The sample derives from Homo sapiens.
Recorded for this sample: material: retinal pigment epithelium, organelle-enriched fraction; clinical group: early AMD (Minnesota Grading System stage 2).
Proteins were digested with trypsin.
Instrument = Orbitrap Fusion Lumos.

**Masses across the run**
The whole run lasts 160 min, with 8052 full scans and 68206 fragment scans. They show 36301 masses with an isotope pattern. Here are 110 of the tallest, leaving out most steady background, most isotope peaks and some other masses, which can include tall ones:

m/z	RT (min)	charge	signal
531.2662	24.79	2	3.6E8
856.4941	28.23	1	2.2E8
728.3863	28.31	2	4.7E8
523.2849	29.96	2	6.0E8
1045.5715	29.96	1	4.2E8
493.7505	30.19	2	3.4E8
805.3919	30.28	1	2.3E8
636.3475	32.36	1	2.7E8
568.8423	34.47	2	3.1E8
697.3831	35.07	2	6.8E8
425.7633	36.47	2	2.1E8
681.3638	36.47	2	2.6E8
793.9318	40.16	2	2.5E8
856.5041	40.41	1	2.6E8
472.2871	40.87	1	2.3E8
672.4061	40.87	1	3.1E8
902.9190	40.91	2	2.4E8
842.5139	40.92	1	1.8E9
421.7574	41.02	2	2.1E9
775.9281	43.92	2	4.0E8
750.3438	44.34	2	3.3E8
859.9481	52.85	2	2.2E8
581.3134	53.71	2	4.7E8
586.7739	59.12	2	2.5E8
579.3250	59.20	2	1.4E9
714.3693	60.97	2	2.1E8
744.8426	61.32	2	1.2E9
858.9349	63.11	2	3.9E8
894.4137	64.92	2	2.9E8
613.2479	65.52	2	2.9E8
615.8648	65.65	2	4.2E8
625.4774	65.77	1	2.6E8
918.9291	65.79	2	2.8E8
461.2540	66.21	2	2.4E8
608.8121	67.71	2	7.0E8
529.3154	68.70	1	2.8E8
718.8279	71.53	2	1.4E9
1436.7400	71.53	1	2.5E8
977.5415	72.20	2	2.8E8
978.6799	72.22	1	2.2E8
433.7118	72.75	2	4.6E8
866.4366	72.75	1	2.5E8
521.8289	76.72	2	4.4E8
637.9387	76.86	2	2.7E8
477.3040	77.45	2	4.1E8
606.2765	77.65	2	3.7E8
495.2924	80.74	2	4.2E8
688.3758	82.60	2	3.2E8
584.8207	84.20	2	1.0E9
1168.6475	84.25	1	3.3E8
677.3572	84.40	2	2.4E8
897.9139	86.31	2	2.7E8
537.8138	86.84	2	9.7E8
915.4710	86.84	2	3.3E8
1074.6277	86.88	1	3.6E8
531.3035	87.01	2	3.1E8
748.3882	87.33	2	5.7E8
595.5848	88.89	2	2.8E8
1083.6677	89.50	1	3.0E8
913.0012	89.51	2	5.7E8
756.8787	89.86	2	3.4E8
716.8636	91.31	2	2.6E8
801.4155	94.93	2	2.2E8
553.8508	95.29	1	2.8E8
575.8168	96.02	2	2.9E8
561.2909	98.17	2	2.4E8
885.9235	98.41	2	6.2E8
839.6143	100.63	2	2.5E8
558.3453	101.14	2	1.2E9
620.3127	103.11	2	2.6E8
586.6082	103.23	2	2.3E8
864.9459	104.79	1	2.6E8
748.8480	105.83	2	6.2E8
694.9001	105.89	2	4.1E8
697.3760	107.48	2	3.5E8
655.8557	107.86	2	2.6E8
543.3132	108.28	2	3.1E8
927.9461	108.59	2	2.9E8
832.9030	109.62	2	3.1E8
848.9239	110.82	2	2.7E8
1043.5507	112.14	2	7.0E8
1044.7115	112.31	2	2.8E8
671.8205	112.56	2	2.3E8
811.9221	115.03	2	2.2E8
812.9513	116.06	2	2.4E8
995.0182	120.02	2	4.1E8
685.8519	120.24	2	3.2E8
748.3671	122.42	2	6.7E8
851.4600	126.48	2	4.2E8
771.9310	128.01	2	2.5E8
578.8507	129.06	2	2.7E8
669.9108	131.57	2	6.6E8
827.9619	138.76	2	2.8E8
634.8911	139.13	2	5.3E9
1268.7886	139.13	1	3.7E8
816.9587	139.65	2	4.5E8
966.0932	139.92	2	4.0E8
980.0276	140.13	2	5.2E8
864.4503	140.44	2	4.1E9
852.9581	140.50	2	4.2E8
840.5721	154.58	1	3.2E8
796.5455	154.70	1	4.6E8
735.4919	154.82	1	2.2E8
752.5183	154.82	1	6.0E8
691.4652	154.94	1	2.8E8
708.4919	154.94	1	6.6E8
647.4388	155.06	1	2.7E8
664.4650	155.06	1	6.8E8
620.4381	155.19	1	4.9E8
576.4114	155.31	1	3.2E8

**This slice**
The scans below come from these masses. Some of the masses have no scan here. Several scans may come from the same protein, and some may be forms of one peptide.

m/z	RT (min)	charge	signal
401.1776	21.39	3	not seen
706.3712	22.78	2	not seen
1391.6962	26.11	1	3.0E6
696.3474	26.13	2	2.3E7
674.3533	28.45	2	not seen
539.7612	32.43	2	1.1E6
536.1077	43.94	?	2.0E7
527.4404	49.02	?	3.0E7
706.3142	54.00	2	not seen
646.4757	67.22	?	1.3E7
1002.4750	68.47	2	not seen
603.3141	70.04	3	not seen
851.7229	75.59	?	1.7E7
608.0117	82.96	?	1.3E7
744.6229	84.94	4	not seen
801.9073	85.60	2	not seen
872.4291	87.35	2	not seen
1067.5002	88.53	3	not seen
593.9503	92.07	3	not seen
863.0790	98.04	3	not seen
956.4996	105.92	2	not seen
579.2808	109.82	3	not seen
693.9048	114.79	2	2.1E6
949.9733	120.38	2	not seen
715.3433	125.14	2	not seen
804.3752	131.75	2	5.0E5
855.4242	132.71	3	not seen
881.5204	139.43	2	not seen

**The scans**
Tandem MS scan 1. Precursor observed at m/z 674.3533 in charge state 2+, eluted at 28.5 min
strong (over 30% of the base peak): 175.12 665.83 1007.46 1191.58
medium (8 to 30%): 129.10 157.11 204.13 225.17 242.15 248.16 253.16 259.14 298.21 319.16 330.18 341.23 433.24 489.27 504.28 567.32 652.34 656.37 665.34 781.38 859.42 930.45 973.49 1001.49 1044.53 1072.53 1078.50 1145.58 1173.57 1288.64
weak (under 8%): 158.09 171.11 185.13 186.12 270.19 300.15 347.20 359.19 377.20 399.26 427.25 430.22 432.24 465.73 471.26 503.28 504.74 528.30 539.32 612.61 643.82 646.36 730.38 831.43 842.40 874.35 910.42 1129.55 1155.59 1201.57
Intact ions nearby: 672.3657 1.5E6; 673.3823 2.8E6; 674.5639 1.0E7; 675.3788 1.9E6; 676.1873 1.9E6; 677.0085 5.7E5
Fragment ions: 175.12 y1+ +R, 347.20 y3+ +AT, 489.27 y5+ +AA, 781.38 y7+ +YE, 910.42 y8+ +E, 1007.46 y9+ +P, 1078.50 y10+ +A, 1191.58 y11+ +L, 270.19 b2+ +RL, 341.23 b3+ +A, 567.32 b5+ +PE, 730.38 b6+ +Y, 859.42 b7+ +E, 430.22 b7++, 930.45 b8+ +A, 465.73 b8++, 1001.49 b9+ +A, 1072.53 b10+ +A, 1173.57 b11+ +T, 157.11 y1-H2O+, 158.09 y1-NH3+, 259.14 y2-NH3+, 330.18 y3-NH3+, 471.26 y5-H2O+, 253.16 b2-NH3+, 842.40 b7-NH3+, 1155.59 b11-H2O+, 539.32 a5+, 831.43 a7+, 973.49 a9+, 1044.53 a10+, 1145.58 a11+, 665.34 precursor-H2O++, 665.83 precursor-NH3++, 185.13 int. LA
Possible identities:
1. RLAPEYEAAATR (0.99)
Protein: Protein disulfide-isomerase A3 (PDIA3, P30101)

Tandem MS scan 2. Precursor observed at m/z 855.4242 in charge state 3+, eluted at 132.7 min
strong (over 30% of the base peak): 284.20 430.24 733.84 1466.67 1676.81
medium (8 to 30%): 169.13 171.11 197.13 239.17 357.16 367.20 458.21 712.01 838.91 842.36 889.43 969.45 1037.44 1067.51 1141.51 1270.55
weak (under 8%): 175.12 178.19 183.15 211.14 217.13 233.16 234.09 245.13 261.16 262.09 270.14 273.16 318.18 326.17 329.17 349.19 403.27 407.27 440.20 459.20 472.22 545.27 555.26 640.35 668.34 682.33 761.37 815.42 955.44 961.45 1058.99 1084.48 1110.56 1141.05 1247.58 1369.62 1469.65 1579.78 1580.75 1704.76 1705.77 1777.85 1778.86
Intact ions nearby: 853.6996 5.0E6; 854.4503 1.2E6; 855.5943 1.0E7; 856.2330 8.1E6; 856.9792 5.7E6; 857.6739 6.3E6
Fragment ions: 175.12 y1+ +R, 430.24 y4+ +PAS, 545.27 y5+ +D, 682.33 y6+ +H, 842.36 y7+ +C(cam), 955.44 y8+ +L, 1084.48 y9+ +E, 1141.51 y10+ +G, 1270.55 y11+ +E, 1369.62 y12+ +V, 1466.67 y13+ +P, 733.84 y13++, 1676.81 y15+ +PL, 838.91 y15++, 1777.85 y16+ +T, 889.43 y16++, 969.45 y17++ +C(cam), 1067.51 y19++ +PV, 1141.05 y20++ +F, 171.11 b2+ +GL, 284.20 b3+ +L, 245.13 y2-NH3+, 169.13 int. PV-CO, 183.15 int. PL-CO, 197.13 int. PV, 211.14 int. PL, 233.16 int. LF-CO, 234.09 int. C(cam)T-CO, 261.16 int. LF, 262.09 int. C(cam)T, 326.17 int. PVE, 357.16 int. PVC(cam), 407.27 int. PLPV, 458.21 int. PVC(cam)T, 472.22 int. C(cam)TPL, 555.26 int. PVC(cam)TP, 668.34 int. PVC(cam)TPL, 1778.86 y16+ 13C
Possible identities:
1. GLLFPVC(cam)TPLPVEGELC(cam)HDPASR (0.99)
Protein: Dickkopf-related protein 3 (DKK3, Q9UBP4)

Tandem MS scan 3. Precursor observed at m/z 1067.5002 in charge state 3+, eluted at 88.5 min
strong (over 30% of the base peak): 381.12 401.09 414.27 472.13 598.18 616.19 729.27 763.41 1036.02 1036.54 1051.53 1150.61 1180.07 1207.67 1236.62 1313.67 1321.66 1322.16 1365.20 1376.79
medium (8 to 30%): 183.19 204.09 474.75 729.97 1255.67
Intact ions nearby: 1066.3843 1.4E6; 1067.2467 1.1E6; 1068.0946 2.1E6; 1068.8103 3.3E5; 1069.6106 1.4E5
Fragment ions: 763.41 y7+, 1051.53 y9+ +C(cam)K, 1150.61 y10+ +V, 1313.67 y11+ +Y, 1036.02 y18++, 1180.07 y20++ +C(cam)Q, 1236.62 y21++ +L, 1321.66 y23++ +GL, 1365.20 y24++ +S, 401.09 b3+ +C(pyrocam)PC(cam), 472.13 b4+ +A, 616.19 b6+ +SG, 729.27 b7+ +L, 598.18 b6-H2O+, 1322.16 y23++ 13C
Possible identities:
1. C(pyrocam)PC(cam)ASGLLC(cam)QPHSHSLVYVC(cam)KPTFVGSR (0.40)
Protein: Dickkopf-related protein 3 (DKK3, Q9UBP4), if the peptide is right

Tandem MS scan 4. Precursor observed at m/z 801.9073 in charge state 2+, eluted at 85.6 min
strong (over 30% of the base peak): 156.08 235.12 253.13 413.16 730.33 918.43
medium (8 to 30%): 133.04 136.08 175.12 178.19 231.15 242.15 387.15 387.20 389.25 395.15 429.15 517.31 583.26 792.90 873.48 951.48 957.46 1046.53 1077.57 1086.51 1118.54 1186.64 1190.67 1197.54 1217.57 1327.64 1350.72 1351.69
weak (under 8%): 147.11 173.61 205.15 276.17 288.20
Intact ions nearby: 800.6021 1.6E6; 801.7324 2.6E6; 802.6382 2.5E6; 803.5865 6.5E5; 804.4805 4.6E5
Fragment ions: 156.08 y1+ +H, 253.13 y2+ +P, 413.16 y3+ +C(cam), 583.26 y5+ +GI, 730.33 y6+ +F, 957.46 y8+ +NI, 1327.64 y11+ +IQE, 276.17 b2+ +KF, 389.25 b3+ +I, 517.31 b4+ +Q, 873.48 b7+ +ENI, 1077.57 b9+ +FG, 1190.67 b10+ +I, 235.12 y2-H2O+, 1197.54 y10-NH3+, 792.90 precursor-H2O++, 242.15 int. IQ, 133.04 C(cam) immonium
Possible identities:
1. KFIQENIFGIC(cam)PH (0.99)
Protein: Protein disulfide-isomerase A3 (PDIA3, P30101)

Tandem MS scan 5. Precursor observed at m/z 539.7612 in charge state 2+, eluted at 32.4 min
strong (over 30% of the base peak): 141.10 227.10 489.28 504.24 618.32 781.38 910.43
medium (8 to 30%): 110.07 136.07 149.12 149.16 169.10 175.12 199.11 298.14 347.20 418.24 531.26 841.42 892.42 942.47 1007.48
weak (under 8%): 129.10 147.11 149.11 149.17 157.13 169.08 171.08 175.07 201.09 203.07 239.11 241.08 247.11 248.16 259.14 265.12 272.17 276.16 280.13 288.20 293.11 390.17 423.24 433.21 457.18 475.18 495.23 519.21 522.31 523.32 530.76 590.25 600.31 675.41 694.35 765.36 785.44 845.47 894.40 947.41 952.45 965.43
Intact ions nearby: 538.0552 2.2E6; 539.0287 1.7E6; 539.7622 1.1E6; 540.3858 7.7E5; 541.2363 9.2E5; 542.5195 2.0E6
Relative to scan 1, the neutral mass is about 269.18 Da lighter. The peaks in common include scan 1's y1+, y3+, y5+, y7+, y8+ and y9+. Moved by the same mass: that scan's b5+ to 298.14 (b3+ here), b7+ to 590.25 (b5+ here).
Fragment ions: 175.12 y1+ +R, 276.16 y2+ +T, 347.20 y3+ +A, 418.24 y4+ +A, 489.28 y5+ +A, 618.32 y6+ +E, 781.38 y7+ +Y, 910.43 y8+ +E, 1007.48 y9+ +P, 504.24 y9++, 169.10 b2+ +AP, 298.14 b3+ +E, 590.25 b5+ +YE, 259.14 y2-NH3+, 600.31 y6-H2O+, 892.42 y8-H2O+, 495.23 y9-H2O++, 280.13 b3-H2O+, 141.10 a2+, 530.76 precursor-H2O++, 199.11 int. PE-CO, 201.09 int. EA, 227.10 int. PE, 265.12 int. EY-CO, 293.11 int. EY, 390.17 int. PEY, 519.21 int. PEYE, 136.07 Y immonium
Possible identities:
1. APEYEAAATR (0.99)
Protein: Protein disulfide-isomerase A3 (PDIA3, P30101)

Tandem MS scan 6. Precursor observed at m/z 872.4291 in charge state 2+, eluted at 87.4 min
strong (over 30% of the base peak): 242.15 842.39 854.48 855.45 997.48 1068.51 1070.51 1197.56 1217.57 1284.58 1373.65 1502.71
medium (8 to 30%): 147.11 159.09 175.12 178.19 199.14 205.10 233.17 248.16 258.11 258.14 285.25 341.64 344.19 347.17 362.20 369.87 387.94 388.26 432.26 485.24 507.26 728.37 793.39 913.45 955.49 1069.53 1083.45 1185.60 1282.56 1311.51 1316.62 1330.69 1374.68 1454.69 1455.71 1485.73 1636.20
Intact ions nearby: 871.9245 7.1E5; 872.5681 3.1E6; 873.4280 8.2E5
Fragment ions: 147.11 y1+ +K, 248.16 y2+ +T, 507.26 y4+ +C(cam)V, 793.39 y7+ +NTA, 997.48 y9+ +GF, 1068.51 y10+ +A, 1197.56 y11+ +E, 1284.58 y12+ +S, 1454.69 y14+ +GL, 347.17 b4+, 258.11 int. EAG, 258.14 int. GLS, 1455.71 y14+ 13C
Possible identities:
1. AAFGLSEAGFNTAC(cam)VTK (0.90)
Protein: Succinate dehydrogenase [ubiquinone] flavoprotein subunit, mitochondrial (SDHA, P31040)

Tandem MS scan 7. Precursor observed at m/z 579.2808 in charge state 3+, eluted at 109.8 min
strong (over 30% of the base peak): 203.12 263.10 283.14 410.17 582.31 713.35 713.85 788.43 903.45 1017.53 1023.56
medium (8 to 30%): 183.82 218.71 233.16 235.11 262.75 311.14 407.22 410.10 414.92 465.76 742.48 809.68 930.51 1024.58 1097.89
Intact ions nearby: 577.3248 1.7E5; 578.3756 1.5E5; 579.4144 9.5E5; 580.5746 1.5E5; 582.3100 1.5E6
Fragment ions: 788.43 y7+, 903.45 y8+ +D, 582.31 y10++ +FL, 713.35 y12++ +FD, 311.14 b2+ +YF, 283.14 a2+, 410.17 int. FFD, 713.85 y12++ 13C
Possible identities:
1. YFFDFLDAQAENKK (0.90)
Protein: Plexin-C1 (PLXNC1, O60486)

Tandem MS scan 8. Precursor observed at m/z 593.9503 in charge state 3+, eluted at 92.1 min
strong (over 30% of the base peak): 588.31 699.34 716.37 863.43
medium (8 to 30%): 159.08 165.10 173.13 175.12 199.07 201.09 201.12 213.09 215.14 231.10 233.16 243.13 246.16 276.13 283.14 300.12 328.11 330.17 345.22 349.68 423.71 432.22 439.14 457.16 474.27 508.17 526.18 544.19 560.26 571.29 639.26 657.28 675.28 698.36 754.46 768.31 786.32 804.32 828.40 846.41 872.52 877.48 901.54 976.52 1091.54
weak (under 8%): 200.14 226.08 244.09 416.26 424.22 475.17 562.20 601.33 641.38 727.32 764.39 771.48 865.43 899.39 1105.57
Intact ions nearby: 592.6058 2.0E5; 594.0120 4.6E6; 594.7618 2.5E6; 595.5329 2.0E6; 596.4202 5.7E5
Fragment ions: 175.12 y1+ +R, 246.16 y2+ +A, 345.22 y3+ +V, 474.27 y4+ +E, 588.31 y5+ +N, 716.37 y6+ +Q, 863.43 y7+ +F, 432.22 y7++, 976.52 y8+ +I, 1105.57 y9+ +E, 475.17 b4+, 562.20 b5+ +S, 675.28 b6+ +L, 804.32 b7+ +E, 571.29 y5-NH3+, 698.36 y6-H2O+, 699.34 y6-NH3+, 349.68 y6-H2O++, 846.41 y7-NH3+, 423.71 y7-NH3++, 328.11 b3-H2O+, 457.16 b4-H2O+, 544.19 b5-H2O+, 657.28 b6-H2O+, 786.32 b7-H2O+, 899.39 b8-H2O+, 173.13 int. SL-CO, 201.12 int. SL, 213.09 int. TE-H2O, 215.14 int. LE-CO, 226.08 int. NE-H2O, 231.10 int. TE, 243.13 int. LE, 244.09 int. NE, 276.13 int. FQ, 330.17 int. ESL
Possible identities:
1. EDTESLEIFQNEVAR (0.98)
Protein: Endoplasmic reticulum resident protein 44 (ERP44, Q9BS26)

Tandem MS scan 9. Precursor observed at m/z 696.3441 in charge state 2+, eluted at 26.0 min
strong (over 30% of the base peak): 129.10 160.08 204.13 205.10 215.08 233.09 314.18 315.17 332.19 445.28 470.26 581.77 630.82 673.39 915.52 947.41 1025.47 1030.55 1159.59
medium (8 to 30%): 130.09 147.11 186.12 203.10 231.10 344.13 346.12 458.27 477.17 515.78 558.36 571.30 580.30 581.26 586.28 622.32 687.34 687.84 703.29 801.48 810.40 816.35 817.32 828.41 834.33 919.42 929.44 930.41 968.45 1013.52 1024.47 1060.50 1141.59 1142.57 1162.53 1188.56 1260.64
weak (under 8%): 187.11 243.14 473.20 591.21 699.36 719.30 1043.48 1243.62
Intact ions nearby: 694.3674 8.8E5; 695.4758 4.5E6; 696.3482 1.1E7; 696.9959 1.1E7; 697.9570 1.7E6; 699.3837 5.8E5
Fragment ions: 147.11 y1+ +K, 204.13 y2+ +G, 332.19 y3+ +Q, 445.28 y4+ +I, 558.36 y5+ +L, 673.39 y6+ +D, 801.48 y7+ +K, 915.52 y8+ +N, 458.27 y8++, 1030.55 y9+ +D, 515.78 y9++, 1159.59 y10+ +E, 580.30 y10++, 1260.64 y11+ +T, 630.82 y11++, 233.09 b2+ +MT, 477.17 b4+ +ED, 591.21 b5+ +N, 719.30 b6+ +K, 834.33 b7+ +D, 947.41 b8+ +L, 1060.50 b9+ +I, 1188.56 b10+ +Q, 129.10 y1-H2O+, 130.09 y1-NH3+, 186.12 y2-H2O+, 187.11 y2-NH3+, 314.18 y3-H2O+, 315.17 y3-NH3+, 1013.52 y9-NH3+, 1141.59 y10-H2O+, 1142.57 y10-NH3+, 571.30 y10-H2O++, 1243.62 y11-NH3+, 622.32 y11-NH3++, 215.08 b2-H2O+, 344.13 b3-H2O+, 205.10 a2+, 919.42 a8+, 687.34 precursor-H2O++, 687.84 precursor-NH3++, 203.10 int. TE-CO, 231.10 int. TE, 243.14 int. NK, 346.12 int. TED, 470.26 int. DLIQ, 473.20 int. DNKD
Possible identities:
1. MTEDNKDLIQGK (0.99)
Protein: Protein disulfide-isomerase A3 (PDIA3, P30101)

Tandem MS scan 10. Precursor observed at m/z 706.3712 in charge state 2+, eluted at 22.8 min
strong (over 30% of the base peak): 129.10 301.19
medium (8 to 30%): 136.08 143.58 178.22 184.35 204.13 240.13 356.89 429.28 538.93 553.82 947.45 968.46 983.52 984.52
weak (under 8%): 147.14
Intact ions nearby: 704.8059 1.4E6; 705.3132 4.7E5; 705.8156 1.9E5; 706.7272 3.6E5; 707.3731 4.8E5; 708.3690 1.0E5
Fragment ions: 204.13 y2+ +GK, 301.19 y3+ +P, 429.28 y4+ +K, 983.52 y9+, 129.10 y1-H2O+, 984.52 y9+ 13C
Possible identities:
1. SIDIAHTNMKPGK (0.90)
Protein: Neutral ceramidase (ASAH2, Q9NR71)

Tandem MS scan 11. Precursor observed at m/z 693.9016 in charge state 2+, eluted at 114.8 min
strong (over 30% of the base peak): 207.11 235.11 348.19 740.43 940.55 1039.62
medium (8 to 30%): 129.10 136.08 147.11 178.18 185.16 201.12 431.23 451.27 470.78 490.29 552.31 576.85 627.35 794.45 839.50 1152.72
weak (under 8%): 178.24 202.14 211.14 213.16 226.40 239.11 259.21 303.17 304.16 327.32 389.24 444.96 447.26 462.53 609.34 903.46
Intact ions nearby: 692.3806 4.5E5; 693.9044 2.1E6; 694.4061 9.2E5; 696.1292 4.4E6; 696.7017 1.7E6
Fragment ions: 147.11 y1+ +K, 389.24 y3+ +LE, 490.29 y4+ +T, 627.35 y5+ +H, 740.43 y6+ +I, 839.50 y7+ +V, 940.55 y8+ +T, 470.78 y8++, 1039.62 y9+ +V, 576.85 y10++ +L, 235.11 b2+ +SF, 348.19 b3+ +L, 447.26 b4+ +V, 129.10 y1-H2O+, 609.34 y5-H2O+, 207.11 a2+, 185.16 int. LV-CO, 201.12 int. VT, 213.16 int. LV, 239.11 int. HT, 451.27 int. TVIH
Possible identities:
1. SFLVTVIHTLEK (0.99)
Protein: Plexin-C1 (PLXNC1, O60486)

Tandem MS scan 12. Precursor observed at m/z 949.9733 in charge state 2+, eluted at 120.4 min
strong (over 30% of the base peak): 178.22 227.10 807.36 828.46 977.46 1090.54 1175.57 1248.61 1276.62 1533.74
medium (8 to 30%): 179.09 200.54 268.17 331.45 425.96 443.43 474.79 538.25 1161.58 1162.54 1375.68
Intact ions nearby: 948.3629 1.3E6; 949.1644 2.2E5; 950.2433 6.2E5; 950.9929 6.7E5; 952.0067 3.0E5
Fragment ions: 807.36 y6+, 977.46 y8+ +AV, 1090.54 y9+ +L, 1161.58 y10+ +A, 1248.61 y11+ +S, 538.25 b5+
Possible identities:
1. (pyro)-QISPELSALAVYC(cam)HATR (0.90)
Protein: 1-phosphatidylinositol 4,5-bisphosphate phosphodiesterase delta-3 (PLCD3, Q8N3E9)
Probable second peptide in the scan: GLPVASVTSMEPLDLSGAR, 2+, precursor 950.49. Ions: 268.17 b3+, 1175.57 y11+, 1276.62 y12+, 1375.68 y13+

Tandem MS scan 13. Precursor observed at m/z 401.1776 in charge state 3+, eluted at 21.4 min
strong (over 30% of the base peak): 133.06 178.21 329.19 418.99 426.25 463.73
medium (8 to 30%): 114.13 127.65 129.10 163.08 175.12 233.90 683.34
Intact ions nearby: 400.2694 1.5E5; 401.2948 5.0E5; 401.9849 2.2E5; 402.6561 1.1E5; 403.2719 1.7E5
Fragment ions: 175.12 y1+ +R, 329.19 y3+ +PG, 426.25 y4+ +P, 683.34 y6+ +PC(cam), 463.73 y8++ +SR
Possible identities:
1. DC(cam)SRPC(cam)PPGR (0.99)
Protein: Perforin-1 (PRF1, P14222)

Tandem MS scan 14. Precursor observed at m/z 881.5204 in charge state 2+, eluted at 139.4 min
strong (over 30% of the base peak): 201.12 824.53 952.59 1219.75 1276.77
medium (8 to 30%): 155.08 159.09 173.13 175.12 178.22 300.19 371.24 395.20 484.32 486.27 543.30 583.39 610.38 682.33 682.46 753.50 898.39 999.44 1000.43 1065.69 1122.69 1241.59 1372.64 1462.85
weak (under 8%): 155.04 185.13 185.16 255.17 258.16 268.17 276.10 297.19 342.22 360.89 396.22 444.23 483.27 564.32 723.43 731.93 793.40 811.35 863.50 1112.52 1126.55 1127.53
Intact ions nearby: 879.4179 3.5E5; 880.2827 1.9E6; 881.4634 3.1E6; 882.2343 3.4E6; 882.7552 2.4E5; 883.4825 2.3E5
Fragment ions: 175.12 y1+ +R, 371.24 y3+ +PV, 484.32 y4+ +L, 583.39 y5+ +V, 682.46 y6+ +V, 753.50 y7+ +A, 824.53 y8+ +A, 952.59 y9+ +Q, 1065.69 y10+ +L, 1122.69 y11+ +G, 1219.75 y12+ +P, 610.38 y12++, 1276.77 y13+ +G, 1462.85 y14+ +W, 731.93 y14++, 201.12 b2+ +SL, 300.19 b3+ +V, 486.27 b4+ +W, 543.30 b5+ +G, 173.13 a2+, 155.08 int. GP, 268.17 int. PGL, 396.22 int. PGLQ, 159.09 W immonium
Possible identities:
1. SLVWGPGLQAAVVLPVR (0.99)
Protein: Protein O-glucosyltransferase 3 (POGLUT3, Q7Z4H8)
Probable second peptide in the scan: LSEEEILENPDLFLTSEATDYGR, 3+, precursor 881.09. Ions: 395.20 y3+, 811.35 y7+, 898.39 y8+, 999.44 y9+, 1112.52 y10+

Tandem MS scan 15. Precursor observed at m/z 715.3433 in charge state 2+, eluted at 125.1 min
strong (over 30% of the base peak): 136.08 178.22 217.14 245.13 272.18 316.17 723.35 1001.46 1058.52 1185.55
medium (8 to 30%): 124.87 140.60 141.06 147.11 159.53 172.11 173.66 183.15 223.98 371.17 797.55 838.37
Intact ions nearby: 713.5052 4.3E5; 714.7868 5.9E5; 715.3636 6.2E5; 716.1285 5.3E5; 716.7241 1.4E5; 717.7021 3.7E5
Fragment ions: 147.11 y1+ +K, 723.35 y7+, 838.37 y8+ +D, 245.13 b2+ +ML, 316.17 b3+ +A, 217.14 a2+, 136.08 Y immonium
Possible identities:
1. MLAIYDGFD(-h2o)GFAK (0.35)
Protein: ATP-dependent 6-phosphofructokinase, platelet type (PFKP, Q01813), if the peptide is right

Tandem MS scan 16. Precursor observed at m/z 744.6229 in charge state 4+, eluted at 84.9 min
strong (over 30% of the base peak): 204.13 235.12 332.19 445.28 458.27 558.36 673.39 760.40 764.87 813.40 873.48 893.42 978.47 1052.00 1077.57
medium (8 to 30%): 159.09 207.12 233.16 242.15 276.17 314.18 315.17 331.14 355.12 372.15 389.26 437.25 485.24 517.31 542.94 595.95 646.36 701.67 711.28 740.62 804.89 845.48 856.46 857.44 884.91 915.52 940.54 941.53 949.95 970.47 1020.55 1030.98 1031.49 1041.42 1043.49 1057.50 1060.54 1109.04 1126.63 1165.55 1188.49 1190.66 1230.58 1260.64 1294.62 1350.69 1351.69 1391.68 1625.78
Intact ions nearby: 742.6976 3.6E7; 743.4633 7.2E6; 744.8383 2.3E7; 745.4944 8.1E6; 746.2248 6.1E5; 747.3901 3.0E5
Compared with scan 4, the neutral mass is about 1372.66 Da heavier. Recurring here: scan 4's b2+, b3+, b4+, b7+, b9+ and b10+. Moved by the same mass: that scan's y2+ to 1625.78 (y14+ here).
Fragment ions: 204.13 y2+ +GK, 332.19 y3+ +Q, 445.28 y4+ +I, 558.36 y5+ +L, 673.39 y6+ +D, 458.27 y8++ +NK, 1260.64 y11+ +TED, 1391.68 y12+ +M, 764.87 y13++ +H, 1625.78 y14+ +P, 813.40 y14++, 893.42 y15++ +C(cam), 595.95 y15+++, 949.95 y16++ +I, 978.47 y17++ +G, 1052.00 y18++ +F, 701.67 y18+++, 276.17 b2+ +KF, 389.26 b3+ +I, 517.31 b4+ +Q, 646.36 b5+ +E, 760.40 b6+ +N, 873.48 b7+ +I, 437.25 b7++, 1020.55 b8+ +F, 1077.57 b9+ +G, 1190.66 b10+ +I, 1350.69 b11+ +C(cam), 1030.98 b17++, 314.18 y3-H2O+, 315.17 y3-NH3+, 804.89 y14-NH3++, 884.91 y15-NH3++, 1043.49 y18-NH3++, 856.46 b7-NH3+, 1060.54 b9-NH3+, 207.12 int. PH-CO, 235.12 int. PH, 242.15 int. IQ, 331.14 int. GIC(cam), 372.15 int. QEN, 485.24 int. IQEN, 711.28 int. PHMTED, 1031.49 b17++ 13C, 1351.69 b11+ 13C
Possible identities:
1. KFIQENIFGIC(cam)PHMTEDNKDLIQGK (0.99)
Protein: Protein disulfide-isomerase A3 (PDIA3, P30101)

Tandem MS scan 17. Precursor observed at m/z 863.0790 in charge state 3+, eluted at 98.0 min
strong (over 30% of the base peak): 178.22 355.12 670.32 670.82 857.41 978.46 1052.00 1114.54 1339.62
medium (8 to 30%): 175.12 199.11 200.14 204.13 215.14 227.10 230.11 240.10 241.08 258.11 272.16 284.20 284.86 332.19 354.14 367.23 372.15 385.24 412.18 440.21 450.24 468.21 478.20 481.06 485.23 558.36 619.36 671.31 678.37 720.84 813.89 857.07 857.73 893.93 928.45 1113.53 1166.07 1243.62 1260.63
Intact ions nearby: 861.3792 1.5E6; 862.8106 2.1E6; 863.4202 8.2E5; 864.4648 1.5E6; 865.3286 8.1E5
Compared with scan 16, the neutral mass is about 388.25 Da lighter. The peaks in common include scan 16's y2+, y3+, y5+, y11+, y17++ and y18++. Moved by the same mass: scan 16's b5+ to 258.11 (b2+ here), b6+ to 372.15 (b3+ here), b7+ to 485.23 (b4+ here).
Fragment ions: 204.13 y2+ +GK, 332.19 y3+ +Q, 558.36 y5+ +LI, 1260.63 y11+, 978.46 y17++, 1052.00 y18++ +F, 258.11 b2+ +QE, 372.15 b3+ +N, 485.23 b4+ +I, 1243.62 y11-NH3+, 240.10 b2-H2O+, 241.08 b2-NH3+, 354.14 b3-H2O+, 355.12 b3-NH3+, 468.21 b4-NH3+, 671.31 b6-H2O+, 230.11 a2+, 857.07 precursor-H2O+++, 857.41 precursor-NH3+++
Possible identities:
1. QENIFGIC(cam)PHMTEDNKDLIQGK (0.90)
Protein: Protein disulfide-isomerase A3 (PDIA3, P30101)

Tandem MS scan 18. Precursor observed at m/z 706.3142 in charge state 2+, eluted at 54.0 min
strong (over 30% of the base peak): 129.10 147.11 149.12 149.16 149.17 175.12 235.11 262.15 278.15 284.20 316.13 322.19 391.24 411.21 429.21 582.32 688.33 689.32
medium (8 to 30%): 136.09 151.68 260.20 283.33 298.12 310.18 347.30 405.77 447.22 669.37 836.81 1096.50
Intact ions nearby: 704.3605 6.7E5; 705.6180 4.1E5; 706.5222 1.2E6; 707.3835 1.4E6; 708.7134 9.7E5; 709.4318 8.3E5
Fragment ions: none
Possible identities: unassigned

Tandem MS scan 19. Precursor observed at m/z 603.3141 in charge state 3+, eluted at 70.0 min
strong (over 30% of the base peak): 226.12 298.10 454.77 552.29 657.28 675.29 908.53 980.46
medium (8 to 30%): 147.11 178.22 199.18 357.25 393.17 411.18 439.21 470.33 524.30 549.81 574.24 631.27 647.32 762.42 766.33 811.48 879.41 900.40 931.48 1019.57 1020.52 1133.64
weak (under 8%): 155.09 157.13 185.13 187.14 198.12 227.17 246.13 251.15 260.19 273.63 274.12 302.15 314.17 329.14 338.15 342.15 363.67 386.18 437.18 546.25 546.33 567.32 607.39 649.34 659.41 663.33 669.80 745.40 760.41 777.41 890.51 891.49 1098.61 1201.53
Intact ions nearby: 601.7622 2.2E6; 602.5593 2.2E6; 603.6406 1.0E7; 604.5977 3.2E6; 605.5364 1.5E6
Fragment ions: 147.11 y1+ +K, 260.19 y2+ +L, 357.25 y3+ +P, 470.33 y4+ +L, 607.39 y5+ +H, 811.48 y7+ +GF, 908.53 y8+ +P, 454.77 y8++, 1133.64 y10+ +PQ, 567.32 y10++, 298.10 b2+ +HC(cam), 411.18 b3+ +I, 574.24 b4+ +Y, 675.29 b5+ +T, 338.15 b5++, 900.40 b7+ +PQ, 1201.53 b10+ +PGF, 669.80 b11++ +H, 1019.57 y9-NH3+, 393.17 b3-H2O+, 657.28 b5-H2O+, 329.14 b5-H2O++, 546.25 a4+, 198.12 int. PQ-CO, 226.12 int. PQ, 246.13 int. C(cam)I-CO, 251.15 int. HL, 274.12 int. C(cam)I, 342.15 int. GFH, 437.18 int. C(cam)IY, 439.21 int. PGFH, 552.29 int. PGFHL, 649.34 int. PGFHLP
Possible identities:
1. HC(cam)IYTPQPGFHLPLK (0.99)
Protein: Receptor for retinol uptake STRA6 (STRA6, Q9BX79)

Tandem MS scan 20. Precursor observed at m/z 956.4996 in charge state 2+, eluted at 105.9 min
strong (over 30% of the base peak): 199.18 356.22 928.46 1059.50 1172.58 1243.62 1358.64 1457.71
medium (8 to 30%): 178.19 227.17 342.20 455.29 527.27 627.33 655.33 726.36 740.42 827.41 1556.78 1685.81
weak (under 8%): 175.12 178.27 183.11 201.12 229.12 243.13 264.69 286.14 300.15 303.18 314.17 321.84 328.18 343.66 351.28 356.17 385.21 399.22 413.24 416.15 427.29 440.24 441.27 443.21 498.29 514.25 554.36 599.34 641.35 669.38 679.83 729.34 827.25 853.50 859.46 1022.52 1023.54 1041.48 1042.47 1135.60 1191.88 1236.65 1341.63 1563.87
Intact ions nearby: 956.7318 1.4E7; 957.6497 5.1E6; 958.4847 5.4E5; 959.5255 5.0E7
Fragment ions: 175.12 y1+ +R, 303.18 y2+ +Q, 440.24 y3+ +H, 527.27 y4+ +S, 655.33 y5+ +Q, 726.36 y6+ +A, 827.41 y7+ +T, 928.46 y8+ +T, 1059.50 y9+ +M, 1172.58 y10+ +I, 1243.62 y11+ +A, 1358.64 y12+ +D, 679.83 y12++, 1457.71 y13+ +V, 1556.78 y14+ +V, 1685.81 y15+ +E, 227.17 b2+ +II, 356.22 b3+ +E, 455.29 b4+ +V, 554.36 b5+ +V, 669.38 b6+ +D, 740.42 b7+ +A, 853.50 b8+ +I, 1041.48 y9-H2O+, 1042.47 y9-NH3+, 1341.63 y12-NH3+, 199.18 a2+, 427.29 a4+, 201.12 int. EV-CO, 229.12 int. EV, 243.13 int. IE, 286.14 int. VDA, 300.15 int. DAI, 314.17 int. VVD, 328.18 int. EVV, 342.20 int. IEV, 385.21 int. VVDA, 399.22 int. VDAI, 441.27 int. IEVV, 443.21 int. EVVD
Possible identities:
1. IIEVVDAIMTTAQSHQR (0.99)
Protein: ATP-dependent 6-phosphofructokinase, platelet type (PFKP, Q01813)

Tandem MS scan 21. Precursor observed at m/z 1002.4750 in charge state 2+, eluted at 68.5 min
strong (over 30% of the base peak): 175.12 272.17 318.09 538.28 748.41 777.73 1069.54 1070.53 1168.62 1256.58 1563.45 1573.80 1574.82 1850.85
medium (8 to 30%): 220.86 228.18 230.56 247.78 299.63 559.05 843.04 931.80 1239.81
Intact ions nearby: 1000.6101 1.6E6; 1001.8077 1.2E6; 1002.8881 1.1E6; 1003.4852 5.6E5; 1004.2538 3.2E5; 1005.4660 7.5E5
Fragment ions: 175.12 y1+ +R, 538.28 y4+ +PEH, 748.41 y6+ +PL, 1069.54 y9+ +SAY, 1168.62 y10+ +V, 1573.80 y13+ +YNQ, 318.09 b3+ +SDD
Possible identities:
1. SDDIYNQVSAYPLPEHR (0.90)
Protein: WASH complex subunit 5 (WASHC5, Q12768)

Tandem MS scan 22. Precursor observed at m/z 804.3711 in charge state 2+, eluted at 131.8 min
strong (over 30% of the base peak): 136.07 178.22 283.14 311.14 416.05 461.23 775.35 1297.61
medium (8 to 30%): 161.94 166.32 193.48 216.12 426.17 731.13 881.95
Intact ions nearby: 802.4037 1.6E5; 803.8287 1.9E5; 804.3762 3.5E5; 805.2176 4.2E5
Fragment ions: 461.23 y4+, 775.35 y7+ +DAQ, 1297.61 y11+, 311.14 b2+ +YF, 283.14 a2+, 136.07 Y immonium
Possible identities:
1. YFFDFLDAQAENK (0.90)
Protein: Plexin-C1 (PLXNC1, O60486)

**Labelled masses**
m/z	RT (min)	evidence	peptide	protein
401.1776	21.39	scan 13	DC(cam)SRPC(cam)PPGR	PRF1
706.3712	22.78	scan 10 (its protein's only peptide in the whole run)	SIDIAHTNMKPGK	ASAH2 (rests on one peptide)
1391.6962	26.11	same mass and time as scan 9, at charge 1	MTEDNKDLIQGK	PDIA3
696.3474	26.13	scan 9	MTEDNKDLIQGK	PDIA3
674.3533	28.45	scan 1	RLAPEYEAAATR	PDIA3
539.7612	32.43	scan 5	APEYEAAATR	PDIA3
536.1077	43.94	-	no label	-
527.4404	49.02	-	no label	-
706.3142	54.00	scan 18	no label	-
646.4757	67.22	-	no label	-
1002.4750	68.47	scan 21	SDDIYNQVSAYPLPEHR	WASHC5
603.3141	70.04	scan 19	HC(cam)IYTPQPGFHLPLK	STRA6
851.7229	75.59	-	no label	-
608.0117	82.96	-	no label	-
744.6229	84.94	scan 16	KFIQENIFGIC(cam)PHMTEDNKDLIQGK	PDIA3
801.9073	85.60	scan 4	KFIQENIFGIC(cam)PH	PDIA3
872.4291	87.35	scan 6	AAFGLSEAGFNTAC(cam)VTK	SDHA
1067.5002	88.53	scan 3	C(pyrocam)PC(cam)ASGLLC(cam)QPHSHSLVYVC(cam)KPTFVGSR (only a guess)	DKK3, if the peptide is right
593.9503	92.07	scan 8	EDTESLEIFQNEVAR	ERP44
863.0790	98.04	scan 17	QENIFGIC(cam)PHMTEDNKDLIQGK	PDIA3
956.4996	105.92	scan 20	IIEVVDAIMTTAQSHQR	PFKP
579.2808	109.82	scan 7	YFFDFLDAQAENKK	PLXNC1
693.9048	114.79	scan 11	SFLVTVIHTLEK	PLXNC1
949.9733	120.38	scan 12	(pyro)-QISPELSALAVYC(cam)HATR	PLCD3
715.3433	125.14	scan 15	MLAIYDGFD(-h2o)GFAK (only a guess)	PFKP, if the peptide is right
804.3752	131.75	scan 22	YFFDFLDAQAENK	PLXNC1
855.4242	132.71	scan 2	GLLFPVC(cam)TPLPVEGELC(cam)HDPASR	DKK3
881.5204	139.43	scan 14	SLVWGPGLQAAVVLPVR	POGLUT3

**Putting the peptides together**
- Scans 1, 4, 5, 9, 16 and 17: 6 peptides of Protein disulfide-isomerase A3 (PDIA3, P30101). These scans cover residues 62-73 and 234-258 of its 505 residues.
- Scans 7, 11 and 22: 3 peptides of Plexin-C1 (PLXNC1, O60486). These scans cover residues 1064-1075 and 1386-1399 of its 1568 residues.